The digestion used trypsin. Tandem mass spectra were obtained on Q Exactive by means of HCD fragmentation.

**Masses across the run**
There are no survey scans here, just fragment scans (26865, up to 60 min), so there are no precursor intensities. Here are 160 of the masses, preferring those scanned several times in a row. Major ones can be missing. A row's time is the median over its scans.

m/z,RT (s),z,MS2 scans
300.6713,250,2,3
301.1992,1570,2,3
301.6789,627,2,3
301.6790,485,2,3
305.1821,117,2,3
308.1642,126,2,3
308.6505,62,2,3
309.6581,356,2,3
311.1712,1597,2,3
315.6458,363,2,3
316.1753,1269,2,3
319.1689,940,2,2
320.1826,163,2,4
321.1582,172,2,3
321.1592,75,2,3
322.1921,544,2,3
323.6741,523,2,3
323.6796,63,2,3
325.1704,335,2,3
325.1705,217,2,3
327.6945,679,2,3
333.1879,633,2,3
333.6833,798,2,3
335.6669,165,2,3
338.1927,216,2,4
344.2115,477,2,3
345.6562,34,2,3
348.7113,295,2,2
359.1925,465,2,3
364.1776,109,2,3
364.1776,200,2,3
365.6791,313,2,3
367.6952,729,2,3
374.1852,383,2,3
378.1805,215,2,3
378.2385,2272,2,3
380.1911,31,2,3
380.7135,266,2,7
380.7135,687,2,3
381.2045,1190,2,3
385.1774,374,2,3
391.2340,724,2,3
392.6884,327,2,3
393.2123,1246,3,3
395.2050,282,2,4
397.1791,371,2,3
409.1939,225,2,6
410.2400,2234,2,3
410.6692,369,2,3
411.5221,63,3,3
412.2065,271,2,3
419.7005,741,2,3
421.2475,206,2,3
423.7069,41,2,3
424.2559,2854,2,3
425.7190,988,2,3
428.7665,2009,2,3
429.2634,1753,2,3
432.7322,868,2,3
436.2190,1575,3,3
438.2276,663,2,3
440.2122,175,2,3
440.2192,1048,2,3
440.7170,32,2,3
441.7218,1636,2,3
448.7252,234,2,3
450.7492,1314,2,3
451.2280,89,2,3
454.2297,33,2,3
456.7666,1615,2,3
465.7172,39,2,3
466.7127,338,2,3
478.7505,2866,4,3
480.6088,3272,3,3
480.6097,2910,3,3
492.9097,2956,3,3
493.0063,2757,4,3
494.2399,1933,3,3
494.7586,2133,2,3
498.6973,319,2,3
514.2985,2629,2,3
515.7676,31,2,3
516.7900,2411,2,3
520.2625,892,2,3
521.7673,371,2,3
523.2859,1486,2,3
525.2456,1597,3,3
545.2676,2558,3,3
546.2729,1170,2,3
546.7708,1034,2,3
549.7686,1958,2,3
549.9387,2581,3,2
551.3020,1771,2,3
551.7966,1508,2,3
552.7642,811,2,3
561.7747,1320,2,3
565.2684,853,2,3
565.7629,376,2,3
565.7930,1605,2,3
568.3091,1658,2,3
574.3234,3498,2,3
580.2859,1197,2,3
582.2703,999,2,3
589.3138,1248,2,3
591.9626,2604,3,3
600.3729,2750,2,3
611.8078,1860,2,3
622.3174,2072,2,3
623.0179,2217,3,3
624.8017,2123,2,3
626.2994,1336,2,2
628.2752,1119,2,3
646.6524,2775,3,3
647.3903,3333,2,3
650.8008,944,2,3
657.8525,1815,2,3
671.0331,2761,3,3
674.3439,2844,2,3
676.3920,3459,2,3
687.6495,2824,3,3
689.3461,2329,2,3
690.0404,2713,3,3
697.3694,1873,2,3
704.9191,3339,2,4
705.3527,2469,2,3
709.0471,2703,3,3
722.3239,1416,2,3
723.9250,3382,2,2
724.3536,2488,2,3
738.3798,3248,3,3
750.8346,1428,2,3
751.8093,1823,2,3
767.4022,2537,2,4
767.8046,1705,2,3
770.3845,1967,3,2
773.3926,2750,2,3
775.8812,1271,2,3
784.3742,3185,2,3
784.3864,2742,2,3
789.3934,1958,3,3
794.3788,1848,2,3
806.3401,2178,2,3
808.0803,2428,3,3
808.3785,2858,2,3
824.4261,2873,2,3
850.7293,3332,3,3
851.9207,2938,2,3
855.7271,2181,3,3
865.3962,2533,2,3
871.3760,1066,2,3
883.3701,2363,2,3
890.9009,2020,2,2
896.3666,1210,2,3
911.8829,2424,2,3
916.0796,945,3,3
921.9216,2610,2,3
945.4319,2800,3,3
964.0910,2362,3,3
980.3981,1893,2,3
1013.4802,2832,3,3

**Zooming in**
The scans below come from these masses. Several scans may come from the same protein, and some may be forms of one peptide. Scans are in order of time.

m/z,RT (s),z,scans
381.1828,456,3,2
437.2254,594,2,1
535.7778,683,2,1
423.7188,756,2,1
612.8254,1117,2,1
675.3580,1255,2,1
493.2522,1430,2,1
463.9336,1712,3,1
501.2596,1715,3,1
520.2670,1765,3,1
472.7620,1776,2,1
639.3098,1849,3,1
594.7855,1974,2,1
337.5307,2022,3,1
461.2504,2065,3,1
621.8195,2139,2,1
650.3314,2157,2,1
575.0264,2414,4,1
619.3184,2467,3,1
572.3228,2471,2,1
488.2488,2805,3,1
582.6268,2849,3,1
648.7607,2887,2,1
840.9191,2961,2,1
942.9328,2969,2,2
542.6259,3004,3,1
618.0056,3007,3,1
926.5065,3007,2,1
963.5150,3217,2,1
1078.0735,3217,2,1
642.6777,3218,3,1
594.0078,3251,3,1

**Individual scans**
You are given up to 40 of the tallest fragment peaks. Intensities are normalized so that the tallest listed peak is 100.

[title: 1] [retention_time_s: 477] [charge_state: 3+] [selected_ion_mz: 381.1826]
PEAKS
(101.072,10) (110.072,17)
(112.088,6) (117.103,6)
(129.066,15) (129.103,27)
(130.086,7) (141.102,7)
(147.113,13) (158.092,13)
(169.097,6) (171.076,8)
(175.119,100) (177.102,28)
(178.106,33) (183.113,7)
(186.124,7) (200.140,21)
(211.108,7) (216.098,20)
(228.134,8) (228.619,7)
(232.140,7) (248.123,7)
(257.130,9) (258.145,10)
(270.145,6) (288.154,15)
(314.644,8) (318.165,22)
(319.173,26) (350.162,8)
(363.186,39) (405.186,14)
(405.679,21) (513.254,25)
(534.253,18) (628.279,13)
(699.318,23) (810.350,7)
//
Annotation:
- y1, 175.119
- y2, 232.140
- y3, 319.173
- y4++, 228.619
- y5, 513.254
- y5++, 257.130
- y6, 628.279
- y6++, 314.644
- y7, 699.318
- y7++, 350.162
- b2, 216.098
- y1-NH3, 158.092
- y5-H2O++, 248.123
- y8-NH3, 810.350
- y8-H2O++, 405.186
- y8-NH3++, 405.679
- int VQ-CO, 200.140
- int VQ, 228.134
- Q immonium, 101.072
- H immonium, 110.072
- R-NH3 immonium, 112.088
Possible peptides: {"TNVQADGHSGR": "99%"}

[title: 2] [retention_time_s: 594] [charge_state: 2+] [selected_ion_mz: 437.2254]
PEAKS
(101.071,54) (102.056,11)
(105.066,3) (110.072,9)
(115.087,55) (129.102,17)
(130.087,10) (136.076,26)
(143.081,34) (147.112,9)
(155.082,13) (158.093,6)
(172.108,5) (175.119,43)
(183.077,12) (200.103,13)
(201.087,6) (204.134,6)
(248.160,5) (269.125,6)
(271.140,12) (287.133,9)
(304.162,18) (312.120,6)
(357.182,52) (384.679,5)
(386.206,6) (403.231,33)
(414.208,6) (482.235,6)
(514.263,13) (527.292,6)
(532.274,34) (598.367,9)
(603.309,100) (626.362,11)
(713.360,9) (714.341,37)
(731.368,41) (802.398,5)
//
Annotation:
- y1, 175.119
- y2, 304.162
- y3, 403.231
- y4, 532.274
- y5, 603.309
- y6, 731.368
- y7, 802.398
- b2, 143.081
- b3, 271.140
- y1-NH3, 158.093
- y2-NH3, 287.133
- y3-NH3, 386.206
- y4-H2O, 514.263
- y6-H2O, 713.360
- y6-NH3, 714.341
- y6-H2O++, 357.182
- a2, 115.087
- int AQ-CO, 172.108
- int AE-H2O, 183.077
- int AQ, 200.103
- int AE, 201.087
- Q immonium, 101.071
- E immonium, 102.056
Possible peptides: {"AAQAEVER": "99%"}

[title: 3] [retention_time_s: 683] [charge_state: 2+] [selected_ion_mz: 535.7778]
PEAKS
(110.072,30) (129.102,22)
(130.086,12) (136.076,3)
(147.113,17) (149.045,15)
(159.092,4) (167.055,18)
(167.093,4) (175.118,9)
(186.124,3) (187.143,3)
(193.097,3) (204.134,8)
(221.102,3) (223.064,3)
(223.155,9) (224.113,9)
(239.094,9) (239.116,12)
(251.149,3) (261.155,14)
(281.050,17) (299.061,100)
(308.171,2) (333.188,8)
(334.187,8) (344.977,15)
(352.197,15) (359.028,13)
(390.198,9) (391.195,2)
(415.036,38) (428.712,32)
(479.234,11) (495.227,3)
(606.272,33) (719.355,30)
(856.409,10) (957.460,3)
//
Annotation:
- y1, 147.113
- y2, 204.134
- y3, 261.155
- y4, 390.198
- y6, 606.272
- y7, 719.355
- y8, 856.409
- y8++, 428.712
- y9, 957.460
- y9++, 479.234
- b3, 352.197
- y1-H2O, 129.102
- y1-NH3, 130.086
- y2-H2O, 186.124
- b3-H2O, 334.187
- a2, 187.143
- int HI-CO, 223.155
- int HI, 251.149
- H immonium, 110.072
Possible peptides: {"ITHISEEGGK": "99%"}

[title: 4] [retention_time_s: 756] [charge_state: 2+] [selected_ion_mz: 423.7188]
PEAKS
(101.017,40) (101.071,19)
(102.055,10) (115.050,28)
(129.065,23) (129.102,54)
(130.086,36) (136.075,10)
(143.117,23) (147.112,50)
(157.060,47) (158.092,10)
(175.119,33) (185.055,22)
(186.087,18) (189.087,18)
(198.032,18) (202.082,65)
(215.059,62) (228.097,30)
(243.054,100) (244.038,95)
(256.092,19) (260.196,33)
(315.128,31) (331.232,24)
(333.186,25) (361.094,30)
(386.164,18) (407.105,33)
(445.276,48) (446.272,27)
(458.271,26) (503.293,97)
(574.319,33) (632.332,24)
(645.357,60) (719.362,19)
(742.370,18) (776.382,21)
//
Annotation:
- y1, 147.112
- y2, 260.196
- y3, 331.232
- y4, 445.276
- y5, 574.319
- y6, 645.357
- b2, 202.082
- y1-H2O, 129.102
- y1-NH3, 130.086
- y7-NH3, 742.370
- b2-NH3, 185.055
- b3-NH3, 256.092
- int NAE, 315.128
- int AENA, 386.164
- E immonium, 102.055
Possible peptides: {"SNAENALK": "99%"}
Another precursor seems to contribute: AGSEGLSAR, charge 2, m/z 424.22; its peaks: b2 129.065, y1 175.119, y3 333.186, y4 446.272, y5 503.293, y6 632.332, y7 719.362

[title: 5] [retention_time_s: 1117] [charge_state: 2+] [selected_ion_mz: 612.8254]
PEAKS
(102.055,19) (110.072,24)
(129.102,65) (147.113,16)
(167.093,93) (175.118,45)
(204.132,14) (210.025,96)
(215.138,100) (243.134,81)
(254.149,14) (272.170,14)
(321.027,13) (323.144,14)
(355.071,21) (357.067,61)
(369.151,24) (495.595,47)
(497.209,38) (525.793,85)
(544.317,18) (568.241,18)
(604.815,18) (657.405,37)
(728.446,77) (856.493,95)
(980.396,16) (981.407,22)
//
Annotation:
- y1, 175.118
- y5, 544.317
- y6, 657.405
- y7, 728.446
- y8, 856.493
- y9++, 525.793
- b3, 369.151
- b4, 497.209
- b5, 568.241
- H immonium, 110.072
Possible peptides: {"SSH(+57.02)QAIGQLAR": "75%"}

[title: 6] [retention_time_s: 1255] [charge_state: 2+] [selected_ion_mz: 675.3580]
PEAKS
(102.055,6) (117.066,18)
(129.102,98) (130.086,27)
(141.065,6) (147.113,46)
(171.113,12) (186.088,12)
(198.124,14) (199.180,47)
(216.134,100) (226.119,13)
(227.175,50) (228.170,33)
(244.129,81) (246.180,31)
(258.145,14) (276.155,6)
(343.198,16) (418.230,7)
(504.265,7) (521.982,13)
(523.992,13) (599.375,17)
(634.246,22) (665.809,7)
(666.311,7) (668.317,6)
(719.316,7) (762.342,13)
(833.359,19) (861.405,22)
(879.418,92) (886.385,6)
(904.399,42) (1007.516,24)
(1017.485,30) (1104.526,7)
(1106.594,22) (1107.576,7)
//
Annotation:
- y1, 147.113
- y2, 246.180
- y4, 418.230
- y6, 668.317
- y8, 879.418
- y9, 1007.516
- y9++, 504.265
- y10, 1106.594
- b2, 244.129
- b3, 343.198
- b10, 1104.526
- y1-H2O, 129.102
- y1-NH3, 130.086
- y2-H2O, 228.170
- y8-H2O, 861.405
- b2-H2O, 226.119
- a1, 117.066
- a2, 216.134
- int PNSYGD, 634.246
Possible peptides: {"(+57.02)-SVVKPNSYGDVK": "75%"}

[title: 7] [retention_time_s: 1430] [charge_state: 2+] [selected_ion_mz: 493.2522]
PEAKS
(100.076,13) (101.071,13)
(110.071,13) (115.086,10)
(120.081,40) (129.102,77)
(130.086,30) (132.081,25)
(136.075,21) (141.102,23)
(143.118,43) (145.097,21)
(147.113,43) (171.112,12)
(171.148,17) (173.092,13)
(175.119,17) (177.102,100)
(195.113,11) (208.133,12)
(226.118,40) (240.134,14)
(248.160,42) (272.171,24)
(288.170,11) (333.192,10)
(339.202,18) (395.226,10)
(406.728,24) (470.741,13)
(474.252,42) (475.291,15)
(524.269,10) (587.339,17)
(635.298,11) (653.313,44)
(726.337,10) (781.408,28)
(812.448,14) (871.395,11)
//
Annotation:
- y1, 147.113
- y2, 248.160
- y3, 395.226
- y4, 524.269
- y5, 653.313
- y6, 781.408
- b2, 333.192
- y1-H2O, 129.102
- y1-NH3, 130.086
- y5-H2O, 635.298
- a1, 177.102
- F immonium, 120.081
Possible peptides: {"(+57.02)-FKEEFTK": "85%"}

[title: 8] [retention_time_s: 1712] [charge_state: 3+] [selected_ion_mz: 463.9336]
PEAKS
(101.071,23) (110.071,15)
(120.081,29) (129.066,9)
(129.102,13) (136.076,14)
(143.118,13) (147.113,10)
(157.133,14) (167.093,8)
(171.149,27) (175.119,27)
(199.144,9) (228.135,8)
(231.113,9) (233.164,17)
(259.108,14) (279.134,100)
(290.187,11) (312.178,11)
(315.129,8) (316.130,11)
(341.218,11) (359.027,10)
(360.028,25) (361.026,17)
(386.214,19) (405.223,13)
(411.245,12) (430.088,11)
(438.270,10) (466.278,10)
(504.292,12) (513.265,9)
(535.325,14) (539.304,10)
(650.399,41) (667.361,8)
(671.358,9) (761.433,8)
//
Annotation:
- y1, 147.113
- y6, 650.399
- b2, 199.144
- b5, 513.265
- y1-H2O, 129.102
- y7-NH3, 761.433
- a2, 171.149
- Q immonium, 101.071
- H immonium, 110.071
Possible peptides: {"VVQADVQPGLHVK": "90%"}

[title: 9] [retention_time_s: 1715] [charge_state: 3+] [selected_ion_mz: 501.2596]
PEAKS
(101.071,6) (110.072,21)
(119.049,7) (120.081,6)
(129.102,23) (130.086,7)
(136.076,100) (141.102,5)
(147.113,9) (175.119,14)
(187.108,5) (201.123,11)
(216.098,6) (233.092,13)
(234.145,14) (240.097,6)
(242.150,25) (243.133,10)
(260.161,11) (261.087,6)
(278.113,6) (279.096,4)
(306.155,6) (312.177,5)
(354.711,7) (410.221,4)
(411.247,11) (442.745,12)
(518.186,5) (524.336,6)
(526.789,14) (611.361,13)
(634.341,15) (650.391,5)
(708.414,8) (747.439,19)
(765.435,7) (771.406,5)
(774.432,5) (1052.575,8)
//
Annotation:
- y1, 147.113
- y2, 234.145
- y6, 634.341
- y8++, 442.745
- y10, 1052.575
- y10++, 526.789
- b2, 278.113
- y1-H2O, 129.102
- y1-NH3, 130.086
- b2-NH3, 261.087
- int VS, 187.108
- int TV, 201.123
- int NT, 216.098
- int PAH, 306.155
- H immonium, 110.072
- Y immonium, 136.076
Possible peptides: {"YNTAPAHIAETVSK": "99%"}

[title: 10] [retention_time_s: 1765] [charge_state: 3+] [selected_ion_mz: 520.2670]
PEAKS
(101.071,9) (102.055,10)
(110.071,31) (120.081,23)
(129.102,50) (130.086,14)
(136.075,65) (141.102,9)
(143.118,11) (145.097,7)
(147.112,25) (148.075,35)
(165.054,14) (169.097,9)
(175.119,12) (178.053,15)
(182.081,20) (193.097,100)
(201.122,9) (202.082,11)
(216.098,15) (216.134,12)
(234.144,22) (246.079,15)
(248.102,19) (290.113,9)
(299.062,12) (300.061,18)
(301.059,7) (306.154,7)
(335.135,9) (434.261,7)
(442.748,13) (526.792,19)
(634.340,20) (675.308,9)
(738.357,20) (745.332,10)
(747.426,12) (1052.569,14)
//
Compared with scan 9, this peptide measures about 57.02 Da heavier. Recurring here: that scan's y1, y2, y6, y8++, y10 and y10++. Moved by the same mass: scan 9's b2 to 335.135.
Annotation:
- y1, 147.112
- y2, 234.144
- y4, 434.261
- y6, 634.340
- y7, 747.426
- y8++, 442.748
- y10, 1052.569
- y10++, 526.792
- b2, 335.135
- b6, 675.308
- y1-H2O, 129.102
- y1-NH3, 130.086
- y2-H2O, 216.134
- a1, 193.097
- int AP-CO, 141.102
- int AP, 169.097
- int TV, 201.122
- int NT, 216.098
- int PAH, 306.154
- E immonium, 102.055
- H immonium, 110.071
- Y immonium, 136.075
Possible peptides: {"(+57.02)-YNTAPAHIAETVSK": "70%"}

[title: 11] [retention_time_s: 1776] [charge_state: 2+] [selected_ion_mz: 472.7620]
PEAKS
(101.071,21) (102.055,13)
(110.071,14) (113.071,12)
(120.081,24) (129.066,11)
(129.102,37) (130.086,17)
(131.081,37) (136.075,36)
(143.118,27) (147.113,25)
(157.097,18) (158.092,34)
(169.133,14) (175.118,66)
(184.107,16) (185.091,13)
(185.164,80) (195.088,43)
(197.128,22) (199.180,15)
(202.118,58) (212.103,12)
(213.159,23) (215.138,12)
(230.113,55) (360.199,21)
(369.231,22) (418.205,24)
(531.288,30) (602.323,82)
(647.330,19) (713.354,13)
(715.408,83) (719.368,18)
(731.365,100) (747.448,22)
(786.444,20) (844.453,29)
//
Annotation:
- y1, 175.118
- y4, 418.205
- y5, 531.288
- y6, 602.323
- y7, 715.408
- y8, 786.444
- b2, 230.113
- y1-NH3, 158.092
- b2-H2O, 212.103
- a1, 131.081
- a2, 202.118
- int GA-CO, 101.071
- int GA, 129.066
Possible peptides: {"(+57.02)-TALALGADR": "75%"}

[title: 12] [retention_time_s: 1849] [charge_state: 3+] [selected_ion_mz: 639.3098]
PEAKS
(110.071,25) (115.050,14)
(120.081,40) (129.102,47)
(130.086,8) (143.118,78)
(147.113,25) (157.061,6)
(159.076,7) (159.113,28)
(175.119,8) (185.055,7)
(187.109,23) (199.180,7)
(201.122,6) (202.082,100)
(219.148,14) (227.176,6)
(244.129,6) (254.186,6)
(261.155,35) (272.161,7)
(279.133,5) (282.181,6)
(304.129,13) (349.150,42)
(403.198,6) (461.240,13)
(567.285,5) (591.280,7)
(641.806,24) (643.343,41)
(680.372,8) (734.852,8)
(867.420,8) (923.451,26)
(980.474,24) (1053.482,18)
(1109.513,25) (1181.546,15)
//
Annotation:
- y1, 147.113
- y2, 261.155
- y6, 643.343
- y8, 867.420
- y10, 1053.482
- y12, 1181.546
- y12++, 591.280
- y13++, 641.806
- y15++, 734.852
- b2, 202.082
- b3, 349.150
- y1-H2O, 129.102
- y1-NH3, 130.086
- y2-NH3, 244.129
- b2-NH3, 185.055
- int TG, 159.076
- int VS-CO, 159.113
- int VS, 187.109
- int VT, 201.122
- H immonium, 110.071
- F immonium, 120.081
Possible peptides: {"SNFVSVTGAGESHPVADNK": "99%"}

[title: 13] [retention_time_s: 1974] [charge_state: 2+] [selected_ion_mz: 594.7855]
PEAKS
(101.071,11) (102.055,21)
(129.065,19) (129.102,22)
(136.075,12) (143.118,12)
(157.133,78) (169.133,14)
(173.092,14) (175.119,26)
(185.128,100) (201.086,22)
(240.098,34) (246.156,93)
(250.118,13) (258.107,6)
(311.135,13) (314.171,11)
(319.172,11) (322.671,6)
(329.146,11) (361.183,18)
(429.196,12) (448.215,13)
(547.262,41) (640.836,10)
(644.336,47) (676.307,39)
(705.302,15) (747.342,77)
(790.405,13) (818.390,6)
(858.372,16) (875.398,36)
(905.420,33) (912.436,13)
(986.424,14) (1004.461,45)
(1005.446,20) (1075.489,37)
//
Annotation:
- y1, 175.119
- y2, 246.156
- y3, 361.183
- y4, 547.262
- y5, 676.307
- y6, 747.342
- y7, 875.398
- b2, 185.128
- b3, 314.171
- y7-NH3, 858.372
- y7-H2O++, 429.196
- y8-H2O, 986.424
- a2, 157.133
- int AE-CO, 173.092
- int AE, 201.086
- int EQ-H2O, 240.098
- int EQ, 258.107
- int AEQ-H2O, 311.135
- int AEQ, 329.146
- Q immonium, 101.071
- E immonium, 102.055
Possible peptides: {"LAEQAEWDAR": "99%"}

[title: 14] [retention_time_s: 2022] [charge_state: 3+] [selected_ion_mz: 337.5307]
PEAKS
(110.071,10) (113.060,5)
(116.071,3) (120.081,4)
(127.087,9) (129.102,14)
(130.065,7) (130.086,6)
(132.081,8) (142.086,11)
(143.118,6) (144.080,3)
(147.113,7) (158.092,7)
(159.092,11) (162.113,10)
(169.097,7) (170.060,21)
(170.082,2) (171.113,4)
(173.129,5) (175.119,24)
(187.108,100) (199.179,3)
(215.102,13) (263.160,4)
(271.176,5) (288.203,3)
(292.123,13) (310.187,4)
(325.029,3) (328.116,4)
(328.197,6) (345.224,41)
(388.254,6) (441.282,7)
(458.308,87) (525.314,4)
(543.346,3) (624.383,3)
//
Annotation:
- y1, 147.113
- y4, 388.254
- y5, 525.314
- y5++, 263.160
- y6, 624.383
- y1-H2O, 129.102
- y1-NH3, 130.086
- H immonium, 110.071
- W immonium, 159.092
Possible peptides: {"WVTVHAGLK": "90%"}

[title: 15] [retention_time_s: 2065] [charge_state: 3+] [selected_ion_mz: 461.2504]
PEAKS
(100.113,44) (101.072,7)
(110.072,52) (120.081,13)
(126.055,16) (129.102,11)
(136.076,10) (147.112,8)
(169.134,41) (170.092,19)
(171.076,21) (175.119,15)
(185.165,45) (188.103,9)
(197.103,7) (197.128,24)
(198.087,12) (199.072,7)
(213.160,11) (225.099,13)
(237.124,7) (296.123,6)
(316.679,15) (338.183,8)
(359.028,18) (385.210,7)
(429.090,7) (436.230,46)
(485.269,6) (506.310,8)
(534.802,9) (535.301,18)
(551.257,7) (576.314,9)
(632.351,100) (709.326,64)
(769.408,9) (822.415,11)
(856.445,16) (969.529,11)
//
Annotation:
- y1, 175.119
- y3, 436.230
- y4, 535.301
- y5, 632.351
- y5++, 316.679
- y6, 769.408
- y6++, 385.210
- H immonium, 110.072
- F immonium, 120.081
Possible peptides: {"KDSKPGHPVFNR": "85%"}

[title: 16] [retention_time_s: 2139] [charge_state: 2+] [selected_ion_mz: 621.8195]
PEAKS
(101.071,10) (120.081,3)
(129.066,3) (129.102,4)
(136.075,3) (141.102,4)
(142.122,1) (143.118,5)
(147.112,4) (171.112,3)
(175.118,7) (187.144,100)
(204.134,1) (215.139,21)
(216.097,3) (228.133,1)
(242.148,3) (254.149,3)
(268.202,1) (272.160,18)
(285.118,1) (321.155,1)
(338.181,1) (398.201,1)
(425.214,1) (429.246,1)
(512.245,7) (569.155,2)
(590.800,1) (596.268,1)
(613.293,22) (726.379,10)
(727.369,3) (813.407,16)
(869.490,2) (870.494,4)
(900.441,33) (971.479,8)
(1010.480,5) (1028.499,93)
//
Annotation:
- y1, 175.118
- y2, 338.181
- y3, 425.214
- y4, 512.245
- y5, 613.293
- y6, 726.379
- y7, 813.407
- y8, 900.441
- y9, 971.479
- y10, 1028.499
- b2, 215.139
- b3, 272.160
- y2-NH3, 321.155
- y5-NH3, 596.268
- y7-H2O++, 398.201
- y10-H2O, 1010.480
- b3-H2O, 254.149
- a2, 187.144
- int GA-CO, 101.071
- int GA, 129.066
- int LG-CO, 143.118
- int LG, 171.112
- int GAS, 216.097
- int LGA, 242.148
- Y immonium, 136.075
Possible peptides: {"TLGASSITSSYR": "99%"}

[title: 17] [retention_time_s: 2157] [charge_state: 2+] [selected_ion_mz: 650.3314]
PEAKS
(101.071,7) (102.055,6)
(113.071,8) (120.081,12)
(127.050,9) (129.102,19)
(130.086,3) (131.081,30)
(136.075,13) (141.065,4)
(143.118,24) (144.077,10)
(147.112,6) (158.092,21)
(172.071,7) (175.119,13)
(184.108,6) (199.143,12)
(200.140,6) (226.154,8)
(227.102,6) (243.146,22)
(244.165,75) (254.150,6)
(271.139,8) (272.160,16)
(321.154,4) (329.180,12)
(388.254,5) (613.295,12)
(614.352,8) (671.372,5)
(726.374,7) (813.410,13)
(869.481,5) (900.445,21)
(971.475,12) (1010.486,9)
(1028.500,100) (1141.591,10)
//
Compared with scan 16, this peptide measures about 57.02 Da heavier. Recurring here: scan 16's y1, y5, y6, y7, y8, y9 and y10. Moved by the same mass: scan 16's b2 to 272.160, b3 to 329.180.
Annotation:
- y1, 175.119
- y5, 613.295
- y6, 726.374
- y7, 813.410
- y8, 900.445
- y9, 971.475
- y10, 1028.500
- y11, 1141.591
- b2, 272.160
- b3, 329.180
- y1-NH3, 158.092
- y2-NH3, 321.154
- y10-H2O, 1010.486
- b2-H2O, 254.150
- a1, 131.081
- a2, 244.165
- Y immonium, 136.075
Possible peptides: {"(+57.02)-TLGASSITSSYR": "70%"}

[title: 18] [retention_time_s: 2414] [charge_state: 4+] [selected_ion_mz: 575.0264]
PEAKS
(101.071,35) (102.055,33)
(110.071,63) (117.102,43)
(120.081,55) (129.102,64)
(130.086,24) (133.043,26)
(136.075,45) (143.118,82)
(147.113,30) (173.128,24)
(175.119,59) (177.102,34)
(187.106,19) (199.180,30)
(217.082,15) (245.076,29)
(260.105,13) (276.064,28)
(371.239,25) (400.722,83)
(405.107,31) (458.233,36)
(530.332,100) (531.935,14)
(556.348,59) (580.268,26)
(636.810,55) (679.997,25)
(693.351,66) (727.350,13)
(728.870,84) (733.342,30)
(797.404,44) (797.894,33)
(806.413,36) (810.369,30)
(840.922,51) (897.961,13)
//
Annotation:
- y1, 175.119
- y3, 371.239
- y7++, 400.722
- y8++, 458.233
- y10++, 580.268
- y11++, 636.810
- y12++, 693.351
- y13++, 728.870
- y14++, 797.404
- y14+++, 531.935
- y15++, 840.922
- y18+++, 679.997
- y19+++, 733.342
- b2, 260.105
- int DE-CO, 217.082
- int DE, 245.076
- int C(+57.02)D, 276.064
- int C(+57.02)DE, 405.107
- E immonium, 102.055
- H immonium, 110.071
- C(cam) immonium, 133.043
Possible peptides: {"VC(+57.02)DELSHALIEDDEGSRPVR": "99%"}

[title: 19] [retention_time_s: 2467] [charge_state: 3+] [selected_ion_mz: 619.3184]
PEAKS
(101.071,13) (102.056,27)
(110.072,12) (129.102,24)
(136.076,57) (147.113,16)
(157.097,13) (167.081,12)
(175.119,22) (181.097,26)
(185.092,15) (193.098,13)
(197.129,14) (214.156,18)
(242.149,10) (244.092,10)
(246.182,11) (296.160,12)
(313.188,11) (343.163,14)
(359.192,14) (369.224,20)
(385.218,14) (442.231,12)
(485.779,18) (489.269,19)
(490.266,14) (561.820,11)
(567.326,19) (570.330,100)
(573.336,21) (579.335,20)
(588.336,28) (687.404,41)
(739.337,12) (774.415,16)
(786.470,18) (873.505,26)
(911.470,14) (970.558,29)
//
Annotation:
- y1, 147.113
- y2, 246.182
- y4, 489.269
- y5, 588.336
- y6, 687.404
- y7, 786.470
- y8, 873.505
- y9, 970.558
- y9++, 485.779
- b2, 242.149
- b3, 313.188
- y1-H2O, 129.102
- y5-H2O, 570.330
- b3-NH3, 296.160
- b8-H2O, 739.337
- a1, 101.071
- a2, 214.156
- int PS-CO, 157.097
- int PS-H2O, 167.081
- int PS, 185.092
- int NE, 244.092
- int VNE, 343.163
- int VVNE, 442.231
- E immonium, 102.056
Possible peptides: {"QIAANSGDEPSVVVNEVK": "99%"}

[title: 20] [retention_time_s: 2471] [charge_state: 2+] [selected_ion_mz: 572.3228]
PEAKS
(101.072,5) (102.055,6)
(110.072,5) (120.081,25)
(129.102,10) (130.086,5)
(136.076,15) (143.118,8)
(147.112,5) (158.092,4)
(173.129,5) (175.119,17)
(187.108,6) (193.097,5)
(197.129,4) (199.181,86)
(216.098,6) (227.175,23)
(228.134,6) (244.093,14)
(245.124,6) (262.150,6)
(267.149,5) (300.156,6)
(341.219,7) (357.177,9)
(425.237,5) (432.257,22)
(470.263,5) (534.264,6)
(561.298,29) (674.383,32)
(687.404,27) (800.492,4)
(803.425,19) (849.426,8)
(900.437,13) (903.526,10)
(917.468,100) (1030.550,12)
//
Annotation:
- y1, 175.119
- y2, 262.150
- y4, 432.257
- y5, 561.298
- y6, 674.383
- y7, 803.425
- y8, 917.468
- y9, 1030.550
- b2, 227.175
- b3, 341.219
- b4, 470.263
- y1-NH3, 158.092
- y2-NH3, 245.124
- y8-NH3, 900.437
- a2, 199.181
- int NE-CO, 216.098
- int IN, 228.134
- int NE, 244.093
- int IEG, 300.156
- int INE, 357.177
- E immonium, 102.055
Possible peptides: {"IINEIEGISR": "99%"}

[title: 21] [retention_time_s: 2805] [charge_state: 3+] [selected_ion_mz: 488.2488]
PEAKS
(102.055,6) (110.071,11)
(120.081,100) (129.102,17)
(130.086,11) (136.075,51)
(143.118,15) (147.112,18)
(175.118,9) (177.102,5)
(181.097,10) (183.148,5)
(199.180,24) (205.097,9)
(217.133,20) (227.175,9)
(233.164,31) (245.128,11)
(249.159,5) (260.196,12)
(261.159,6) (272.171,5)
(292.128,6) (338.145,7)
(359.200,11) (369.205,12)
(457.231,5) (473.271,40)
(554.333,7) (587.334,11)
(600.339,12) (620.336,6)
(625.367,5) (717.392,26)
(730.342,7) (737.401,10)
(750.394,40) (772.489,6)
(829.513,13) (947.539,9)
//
Annotation:
- y1, 147.112
- y2, 260.196
- y4, 554.333
- y5, 625.367
- b3, 338.145
- y1-H2O, 129.102
- y1-NH3, 130.086
- a1, 102.055
- H immonium, 110.071
- F immonium, 120.081
Possible peptides: {"EHAIGSNEAFFLK": "90%"}

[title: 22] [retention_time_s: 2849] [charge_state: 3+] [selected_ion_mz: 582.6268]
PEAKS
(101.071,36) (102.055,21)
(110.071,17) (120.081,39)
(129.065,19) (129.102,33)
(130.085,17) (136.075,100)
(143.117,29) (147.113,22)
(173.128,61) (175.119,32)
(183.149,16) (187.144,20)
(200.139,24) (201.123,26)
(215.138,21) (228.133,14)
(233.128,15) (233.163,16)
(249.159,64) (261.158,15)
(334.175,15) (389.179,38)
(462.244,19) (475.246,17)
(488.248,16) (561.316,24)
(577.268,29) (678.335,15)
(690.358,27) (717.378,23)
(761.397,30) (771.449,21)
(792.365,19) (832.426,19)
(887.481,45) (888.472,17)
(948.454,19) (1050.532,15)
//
Annotation:
- y1, 175.119
- y3, 462.244
- y4, 577.268
- y5, 690.358
- y6, 761.397
- y7, 832.426
- b2, 129.065
- a2, 101.071
- E immonium, 102.055
Possible peptides: {"GAGTLEQQQAAIDTWR isolated at M+1": "90%"}

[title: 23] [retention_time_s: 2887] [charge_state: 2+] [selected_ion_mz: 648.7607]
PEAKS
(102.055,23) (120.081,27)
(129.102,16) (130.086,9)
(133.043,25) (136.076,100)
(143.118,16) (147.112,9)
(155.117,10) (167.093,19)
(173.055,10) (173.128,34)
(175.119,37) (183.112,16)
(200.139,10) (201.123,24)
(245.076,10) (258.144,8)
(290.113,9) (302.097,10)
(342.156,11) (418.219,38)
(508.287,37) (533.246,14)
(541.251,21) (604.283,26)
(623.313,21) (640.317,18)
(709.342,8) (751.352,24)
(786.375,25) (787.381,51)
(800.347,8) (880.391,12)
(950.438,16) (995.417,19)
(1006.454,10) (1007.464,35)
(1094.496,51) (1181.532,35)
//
Annotation:
- y1, 175.119
- y3, 418.219
- y4, 533.246
- y5, 604.283
- y6, 751.352
- y7, 880.391
- y8, 995.417
- b2, 173.055
- b3, 302.097
- E immonium, 102.055
- F immonium, 120.081
Possible peptides: {"DGEDEFADGWR": "99%"}

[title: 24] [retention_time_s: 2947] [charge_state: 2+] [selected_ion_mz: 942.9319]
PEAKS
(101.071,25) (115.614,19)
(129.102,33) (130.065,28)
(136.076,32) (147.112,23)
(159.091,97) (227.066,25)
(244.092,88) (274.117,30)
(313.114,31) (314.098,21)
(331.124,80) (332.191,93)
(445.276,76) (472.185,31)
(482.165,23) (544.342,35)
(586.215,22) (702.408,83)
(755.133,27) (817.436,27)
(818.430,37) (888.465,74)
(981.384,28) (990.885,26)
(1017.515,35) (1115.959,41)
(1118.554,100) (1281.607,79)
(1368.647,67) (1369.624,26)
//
Annotation:
- y1, 147.112
- y3, 332.191
- y4, 445.276
- y5, 544.342
- y7, 702.408
- y8, 817.436
- y9, 888.465
- y10, 1017.515
- y11, 1118.554
- y12, 1281.607
- y13, 1368.647
- b2, 244.092
- b3, 331.124
- y1-H2O, 129.102
- b2-NH3, 227.066
- b3-H2O, 313.114
- b3-NH3, 314.098
- b5-H2O, 586.215
- a1, 101.071
- int SW, 274.117
- Y immonium, 136.076
- W immonium, 159.091
Possible peptides: {"QDSWSYTEADGTVLGQK": "99%"}

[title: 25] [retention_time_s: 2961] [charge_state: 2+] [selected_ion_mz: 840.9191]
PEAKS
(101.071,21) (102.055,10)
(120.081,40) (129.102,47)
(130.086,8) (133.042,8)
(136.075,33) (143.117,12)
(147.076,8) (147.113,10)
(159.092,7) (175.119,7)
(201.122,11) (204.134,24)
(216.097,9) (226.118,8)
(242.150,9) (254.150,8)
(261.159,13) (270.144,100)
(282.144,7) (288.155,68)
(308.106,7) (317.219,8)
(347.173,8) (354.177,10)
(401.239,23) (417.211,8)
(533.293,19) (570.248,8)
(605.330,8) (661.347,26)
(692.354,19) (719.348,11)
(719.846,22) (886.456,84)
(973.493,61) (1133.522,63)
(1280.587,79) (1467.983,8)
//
Annotation:
- y1, 147.113
- y2, 204.134
- y3, 317.219
- y5, 533.293
- y7, 661.347
- y9, 886.456
- y10, 973.493
- y11, 1133.522
- y12, 1280.587
- b3, 288.155
- b4, 401.239
- y1-H2O, 129.102
- y1-NH3, 130.086
- b3-H2O, 270.144
- a2, 147.076
- int SI, 201.122
- int GAS, 216.097
- int PQ, 226.118
- int IF, 261.159
- int FC(+57.02), 308.106
- int PQGA, 354.177
- int PQGASE, 570.248
- Q immonium, 101.071
- E immonium, 102.055
- F immonium, 120.081
- C(cam) immonium, 133.042
Possible peptides: {"SSIIFC(+57.02)SPQGASELGK": "99%"}

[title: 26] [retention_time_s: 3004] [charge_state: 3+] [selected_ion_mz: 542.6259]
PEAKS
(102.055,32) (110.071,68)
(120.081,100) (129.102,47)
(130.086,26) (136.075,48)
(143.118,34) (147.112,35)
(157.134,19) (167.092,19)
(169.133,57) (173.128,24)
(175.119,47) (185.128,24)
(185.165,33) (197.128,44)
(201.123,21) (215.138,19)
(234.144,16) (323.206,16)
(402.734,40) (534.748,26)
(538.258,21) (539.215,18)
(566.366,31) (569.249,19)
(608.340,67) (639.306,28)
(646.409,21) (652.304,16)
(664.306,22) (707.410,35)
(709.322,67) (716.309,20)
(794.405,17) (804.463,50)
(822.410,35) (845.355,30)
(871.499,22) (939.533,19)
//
Annotation:
- y1, 147.112
- y5, 608.340
- y6, 707.410
- y7, 804.463
- y7++, 402.734
- b5, 539.215
- b6, 652.304
- b7, 709.322
- b8, 822.410
- y1-H2O, 129.102
- y1-NH3, 130.086
- int PV-CO, 169.133
- int TV-CO, 173.128
- int PV, 197.128
- int TV, 201.123
- int TEH(+57.02)L, 538.258
- E immonium, 102.055
- H immonium, 110.071
- F immonium, 120.081
Possible peptides: {"GGTEH(+57.02)LGLPVFNTVK": "35%", "(+57.02)-GGTEHLGLPVFNTVK": "30%", "GGTE(+57.02)HLGLPVFNTVK": "5%"}
Localization is not certain.

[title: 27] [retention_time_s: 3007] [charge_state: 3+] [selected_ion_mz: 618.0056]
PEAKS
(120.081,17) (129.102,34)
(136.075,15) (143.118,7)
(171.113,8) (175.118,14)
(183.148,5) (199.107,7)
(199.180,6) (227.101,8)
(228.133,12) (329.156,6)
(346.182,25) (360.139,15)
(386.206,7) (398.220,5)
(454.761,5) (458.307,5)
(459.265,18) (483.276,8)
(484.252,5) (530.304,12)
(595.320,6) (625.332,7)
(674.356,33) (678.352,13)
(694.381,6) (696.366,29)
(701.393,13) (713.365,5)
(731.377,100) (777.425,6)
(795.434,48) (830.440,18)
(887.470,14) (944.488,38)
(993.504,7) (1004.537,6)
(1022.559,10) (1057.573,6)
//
Annotation:
- y1, 175.118
- y4, 346.182
- y5, 459.265
- y6, 530.304
- y8, 674.356
- y9, 731.377
- y10, 830.440
- y11, 887.470
- y12, 944.488
- y13, 1057.573
- b2, 199.107
- b8, 625.332
- b9, 696.366
- b10, 795.434
- b13, 1022.559
- y4-NH3, 329.156
- y9-H2O, 713.365
- b9-H2O, 678.352
- b10-H2O, 777.425
- a2, 171.113
- int IGG, 228.133
Possible peptides: {"TPIGGAAGAVIGGVGGSAIGGGR": "99%"}

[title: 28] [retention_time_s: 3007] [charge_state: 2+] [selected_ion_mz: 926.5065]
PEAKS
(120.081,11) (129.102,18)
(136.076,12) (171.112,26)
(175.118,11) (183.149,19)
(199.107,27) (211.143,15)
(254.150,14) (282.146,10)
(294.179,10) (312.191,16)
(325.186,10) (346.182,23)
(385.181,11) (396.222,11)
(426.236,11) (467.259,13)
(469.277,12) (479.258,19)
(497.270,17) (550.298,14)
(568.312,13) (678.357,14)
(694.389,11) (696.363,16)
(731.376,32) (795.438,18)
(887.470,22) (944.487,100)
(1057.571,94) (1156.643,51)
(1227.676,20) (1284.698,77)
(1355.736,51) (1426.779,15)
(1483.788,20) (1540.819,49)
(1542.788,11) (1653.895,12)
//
The same neutral mass as scan 27, at another charge and at about the same time. Shared peaks include that scan's b9, b10, y1, y4, y9, y11, y12 and y13.
Annotation:
- y1, 175.118
- y4, 346.182
- y9, 731.376
- y11, 887.470
- y12, 944.487
- y13, 1057.571
- y14, 1156.643
- y15, 1227.676
- y16, 1284.698
- y17, 1355.736
- y18, 1426.779
- y19, 1483.788
- y20, 1540.819
- y21, 1653.895
- b2, 199.107
- b3, 312.191
- b5, 426.236
- b6, 497.270
- b7, 568.312
- b9, 696.363
- b10, 795.438
- b3-H2O, 294.179
- b6-H2O, 479.258
- b7-H2O, 550.298
- b9-H2O, 678.357
- a2, 171.112
- a6, 469.277
- int PI-CO, 183.149
- int PI, 211.143
- int PIGG, 325.186
- int PIGGA, 396.222
- int PIGGAA, 467.259
Possible peptides: {"TPIGGAAGAVIGGVGGSAIGGGR": "99%"}

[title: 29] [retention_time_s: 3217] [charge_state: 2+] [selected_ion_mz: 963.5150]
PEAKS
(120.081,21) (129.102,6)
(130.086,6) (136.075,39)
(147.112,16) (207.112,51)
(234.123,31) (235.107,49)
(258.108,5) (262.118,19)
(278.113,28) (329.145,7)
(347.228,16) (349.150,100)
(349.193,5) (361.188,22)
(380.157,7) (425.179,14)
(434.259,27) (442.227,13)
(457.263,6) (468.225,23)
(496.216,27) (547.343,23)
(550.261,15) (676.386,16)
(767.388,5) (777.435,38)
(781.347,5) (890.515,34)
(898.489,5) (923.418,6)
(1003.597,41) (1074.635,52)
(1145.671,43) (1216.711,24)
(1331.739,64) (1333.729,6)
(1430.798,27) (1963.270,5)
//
Annotation:
- y1, 147.112
- y3, 347.228
- y4, 434.259
- y5, 547.343
- y6, 676.386
- y7, 777.435
- y8, 890.515
- y9, 1003.597
- y10, 1074.635
- y11, 1145.671
- y12, 1216.711
- y13, 1331.739
- y14, 1430.798
- b2, 235.107
- b3, 349.150
- b4, 496.216
- b7, 781.347
- b9, 923.418
- y1-H2O, 129.102
- y1-NH3, 130.086
- a2, 207.112
- a4, 468.225
- int NF-CO, 234.123
- int DAA, 258.108
- int NF, 262.118
- int YN, 278.113
- int DAAA, 329.145
- int NFV, 361.188
- int YNF, 425.179
- int LLTE, 457.263
- F immonium, 120.081
- Y immonium, 136.075
Possible peptides: {"AYNFVDAAALLTELSTVK": "99%"}

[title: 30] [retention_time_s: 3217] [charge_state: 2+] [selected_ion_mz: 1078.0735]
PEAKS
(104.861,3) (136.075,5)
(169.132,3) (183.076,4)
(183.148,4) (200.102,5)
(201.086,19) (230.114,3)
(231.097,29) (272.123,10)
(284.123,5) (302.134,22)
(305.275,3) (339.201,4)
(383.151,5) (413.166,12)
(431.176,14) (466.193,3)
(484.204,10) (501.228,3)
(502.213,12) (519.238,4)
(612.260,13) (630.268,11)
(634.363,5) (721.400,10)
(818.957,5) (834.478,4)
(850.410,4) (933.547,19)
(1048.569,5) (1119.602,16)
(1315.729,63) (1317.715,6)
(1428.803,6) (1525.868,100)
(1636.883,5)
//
Annotation:
- y5, 634.363
- y6, 721.400
- y7, 834.478
- y8, 933.547
- y9, 1048.569
- y10, 1119.602
- y12, 1315.729
- y13, 1428.803
- y14, 1525.868
- b2, 231.097
- b3, 302.134
- b4, 431.176
- b5, 502.213
- b6, 630.268
- y15-NH3, 1636.883
- y15-NH3++, 818.957
- b3-H2O, 284.123
- b4-H2O, 413.166
- b5-H2O, 484.204
- b6-H2O, 612.260
- int EA-H2O, 183.076
- int AQ, 200.102
- int EA, 201.086
- int AEA, 272.123
- int QPL, 339.201
Possible peptides: {"TEAEAQPLPVADVLSFLQAR": "99%"}

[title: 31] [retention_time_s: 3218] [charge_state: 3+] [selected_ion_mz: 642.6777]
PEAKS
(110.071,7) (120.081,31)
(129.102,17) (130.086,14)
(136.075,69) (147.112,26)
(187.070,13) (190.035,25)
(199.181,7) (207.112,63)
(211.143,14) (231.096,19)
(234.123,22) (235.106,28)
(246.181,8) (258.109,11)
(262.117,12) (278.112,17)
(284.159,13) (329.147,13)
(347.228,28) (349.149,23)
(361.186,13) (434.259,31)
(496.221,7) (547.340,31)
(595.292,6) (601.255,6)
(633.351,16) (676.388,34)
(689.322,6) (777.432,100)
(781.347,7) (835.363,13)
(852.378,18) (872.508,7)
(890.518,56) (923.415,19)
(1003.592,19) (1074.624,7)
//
Same neutral mass as scan 29, at another charge and at about the same time. Recurring here: scan 29's y3, y4, y5, y6, y7, y8, y9 and y10.
Annotation:
- y1, 147.112
- y2, 246.181
- y3, 347.228
- y4, 434.259
- y5, 547.340
- y6, 676.388
- y7, 777.432
- y8, 890.518
- y9, 1003.592
- y10, 1074.624
- b2, 235.106
- b3, 349.149
- b4, 496.221
- b5, 595.292
- b7, 781.347
- b8, 852.378
- b9, 923.415
- y1-H2O, 129.102
- y1-NH3, 130.086
- y8-H2O, 872.508
- b8-NH3, 835.363
- a2, 207.112
- int DA, 187.070
- int TE, 231.096
- int NF-CO, 234.123
- int DAA, 258.109
- int NF, 262.117
- int YN, 278.112
- int NFV, 361.186
- F immonium, 120.081
- Y immonium, 136.075
Possible peptides: {"AYNFVDAAALLTELSTVK": "99%"}

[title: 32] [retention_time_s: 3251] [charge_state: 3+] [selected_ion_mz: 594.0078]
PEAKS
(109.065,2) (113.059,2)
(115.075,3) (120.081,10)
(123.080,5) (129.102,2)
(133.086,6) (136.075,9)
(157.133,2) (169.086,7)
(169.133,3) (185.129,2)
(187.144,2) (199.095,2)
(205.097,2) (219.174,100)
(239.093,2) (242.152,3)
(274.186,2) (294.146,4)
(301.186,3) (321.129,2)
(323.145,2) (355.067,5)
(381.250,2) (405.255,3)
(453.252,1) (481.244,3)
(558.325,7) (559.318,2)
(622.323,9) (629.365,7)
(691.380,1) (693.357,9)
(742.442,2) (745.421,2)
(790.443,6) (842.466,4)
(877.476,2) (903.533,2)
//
Annotation:
- y2, 294.146
- y6, 622.323
- y7, 693.357
- y9, 877.476
- b2, 205.097
- b4, 481.244
- b6, 691.380
- b7, 790.443
- b8, 903.533
- y1-H2O, 129.102
- y3-CH4SO, 301.186
- y6-CH4SO, 558.325
- y7-CH4SO, 629.365
- y8-CH4SO, 742.442
- a4, 453.252
- int PVLA, 381.250
- F immonium, 120.081
- Y immonium, 136.075
Possible peptides: {"FGYILPVLALAGSLAM(+15.99)K": "99%"}

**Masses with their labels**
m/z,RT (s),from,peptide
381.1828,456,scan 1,TNVQADGHSGR
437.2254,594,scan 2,AAQAEVER
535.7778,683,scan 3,ITHISEEGGK
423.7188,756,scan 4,SNAENALK
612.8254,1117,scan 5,SSH(+57.02)QAIGQLAR (uncertain)
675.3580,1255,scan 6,(+57.02)-SVVKPNSYGDVK (uncertain)
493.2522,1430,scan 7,(+57.02)-FKEEFTK
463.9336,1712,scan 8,VVQADVQPGLHVK
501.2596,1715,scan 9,YNTAPAHIAETVSK
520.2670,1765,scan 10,(+57.02)-YNTAPAHIAETVSK (uncertain)
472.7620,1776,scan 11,(+57.02)-TALALGADR (uncertain)
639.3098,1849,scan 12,SNFVSVTGAGESHPVADNK
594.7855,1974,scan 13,LAEQAEWDAR
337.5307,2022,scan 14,WVTVHAGLK
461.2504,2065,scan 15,KDSKPGHPVFNR
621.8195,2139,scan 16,TLGASSITSSYR
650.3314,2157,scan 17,(+57.02)-TLGASSITSSYR (uncertain)
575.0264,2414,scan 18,VC(+57.02)DELSHALIEDDEGSRPVR
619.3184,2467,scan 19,QIAANSGDEPSVVVNEVK
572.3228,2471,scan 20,IINEIEGISR
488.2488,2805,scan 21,EHAIGSNEAFFLK
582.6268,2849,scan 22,GAGTLEQQQAAIDTWR isolated at M+1
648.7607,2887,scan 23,DGEDEFADGWR
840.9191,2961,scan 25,SSIIFC(+57.02)SPQGASELGK
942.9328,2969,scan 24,QDSWSYTEADGTVLGQK
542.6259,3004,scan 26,GGTEH(+57.02)LGLPVFNTVK (only a guess)
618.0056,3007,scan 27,TPIGGAAGAVIGGVGGSAIGGGR
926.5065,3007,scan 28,TPIGGAAGAVIGGVGGSAIGGGR
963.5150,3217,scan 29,AYNFVDAAALLTELSTVK
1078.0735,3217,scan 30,TEAEAQPLPVADVLSFLQAR
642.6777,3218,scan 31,AYNFVDAAALLTELSTVK
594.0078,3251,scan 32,FGYILPVLALAGSLAM(+15.99)K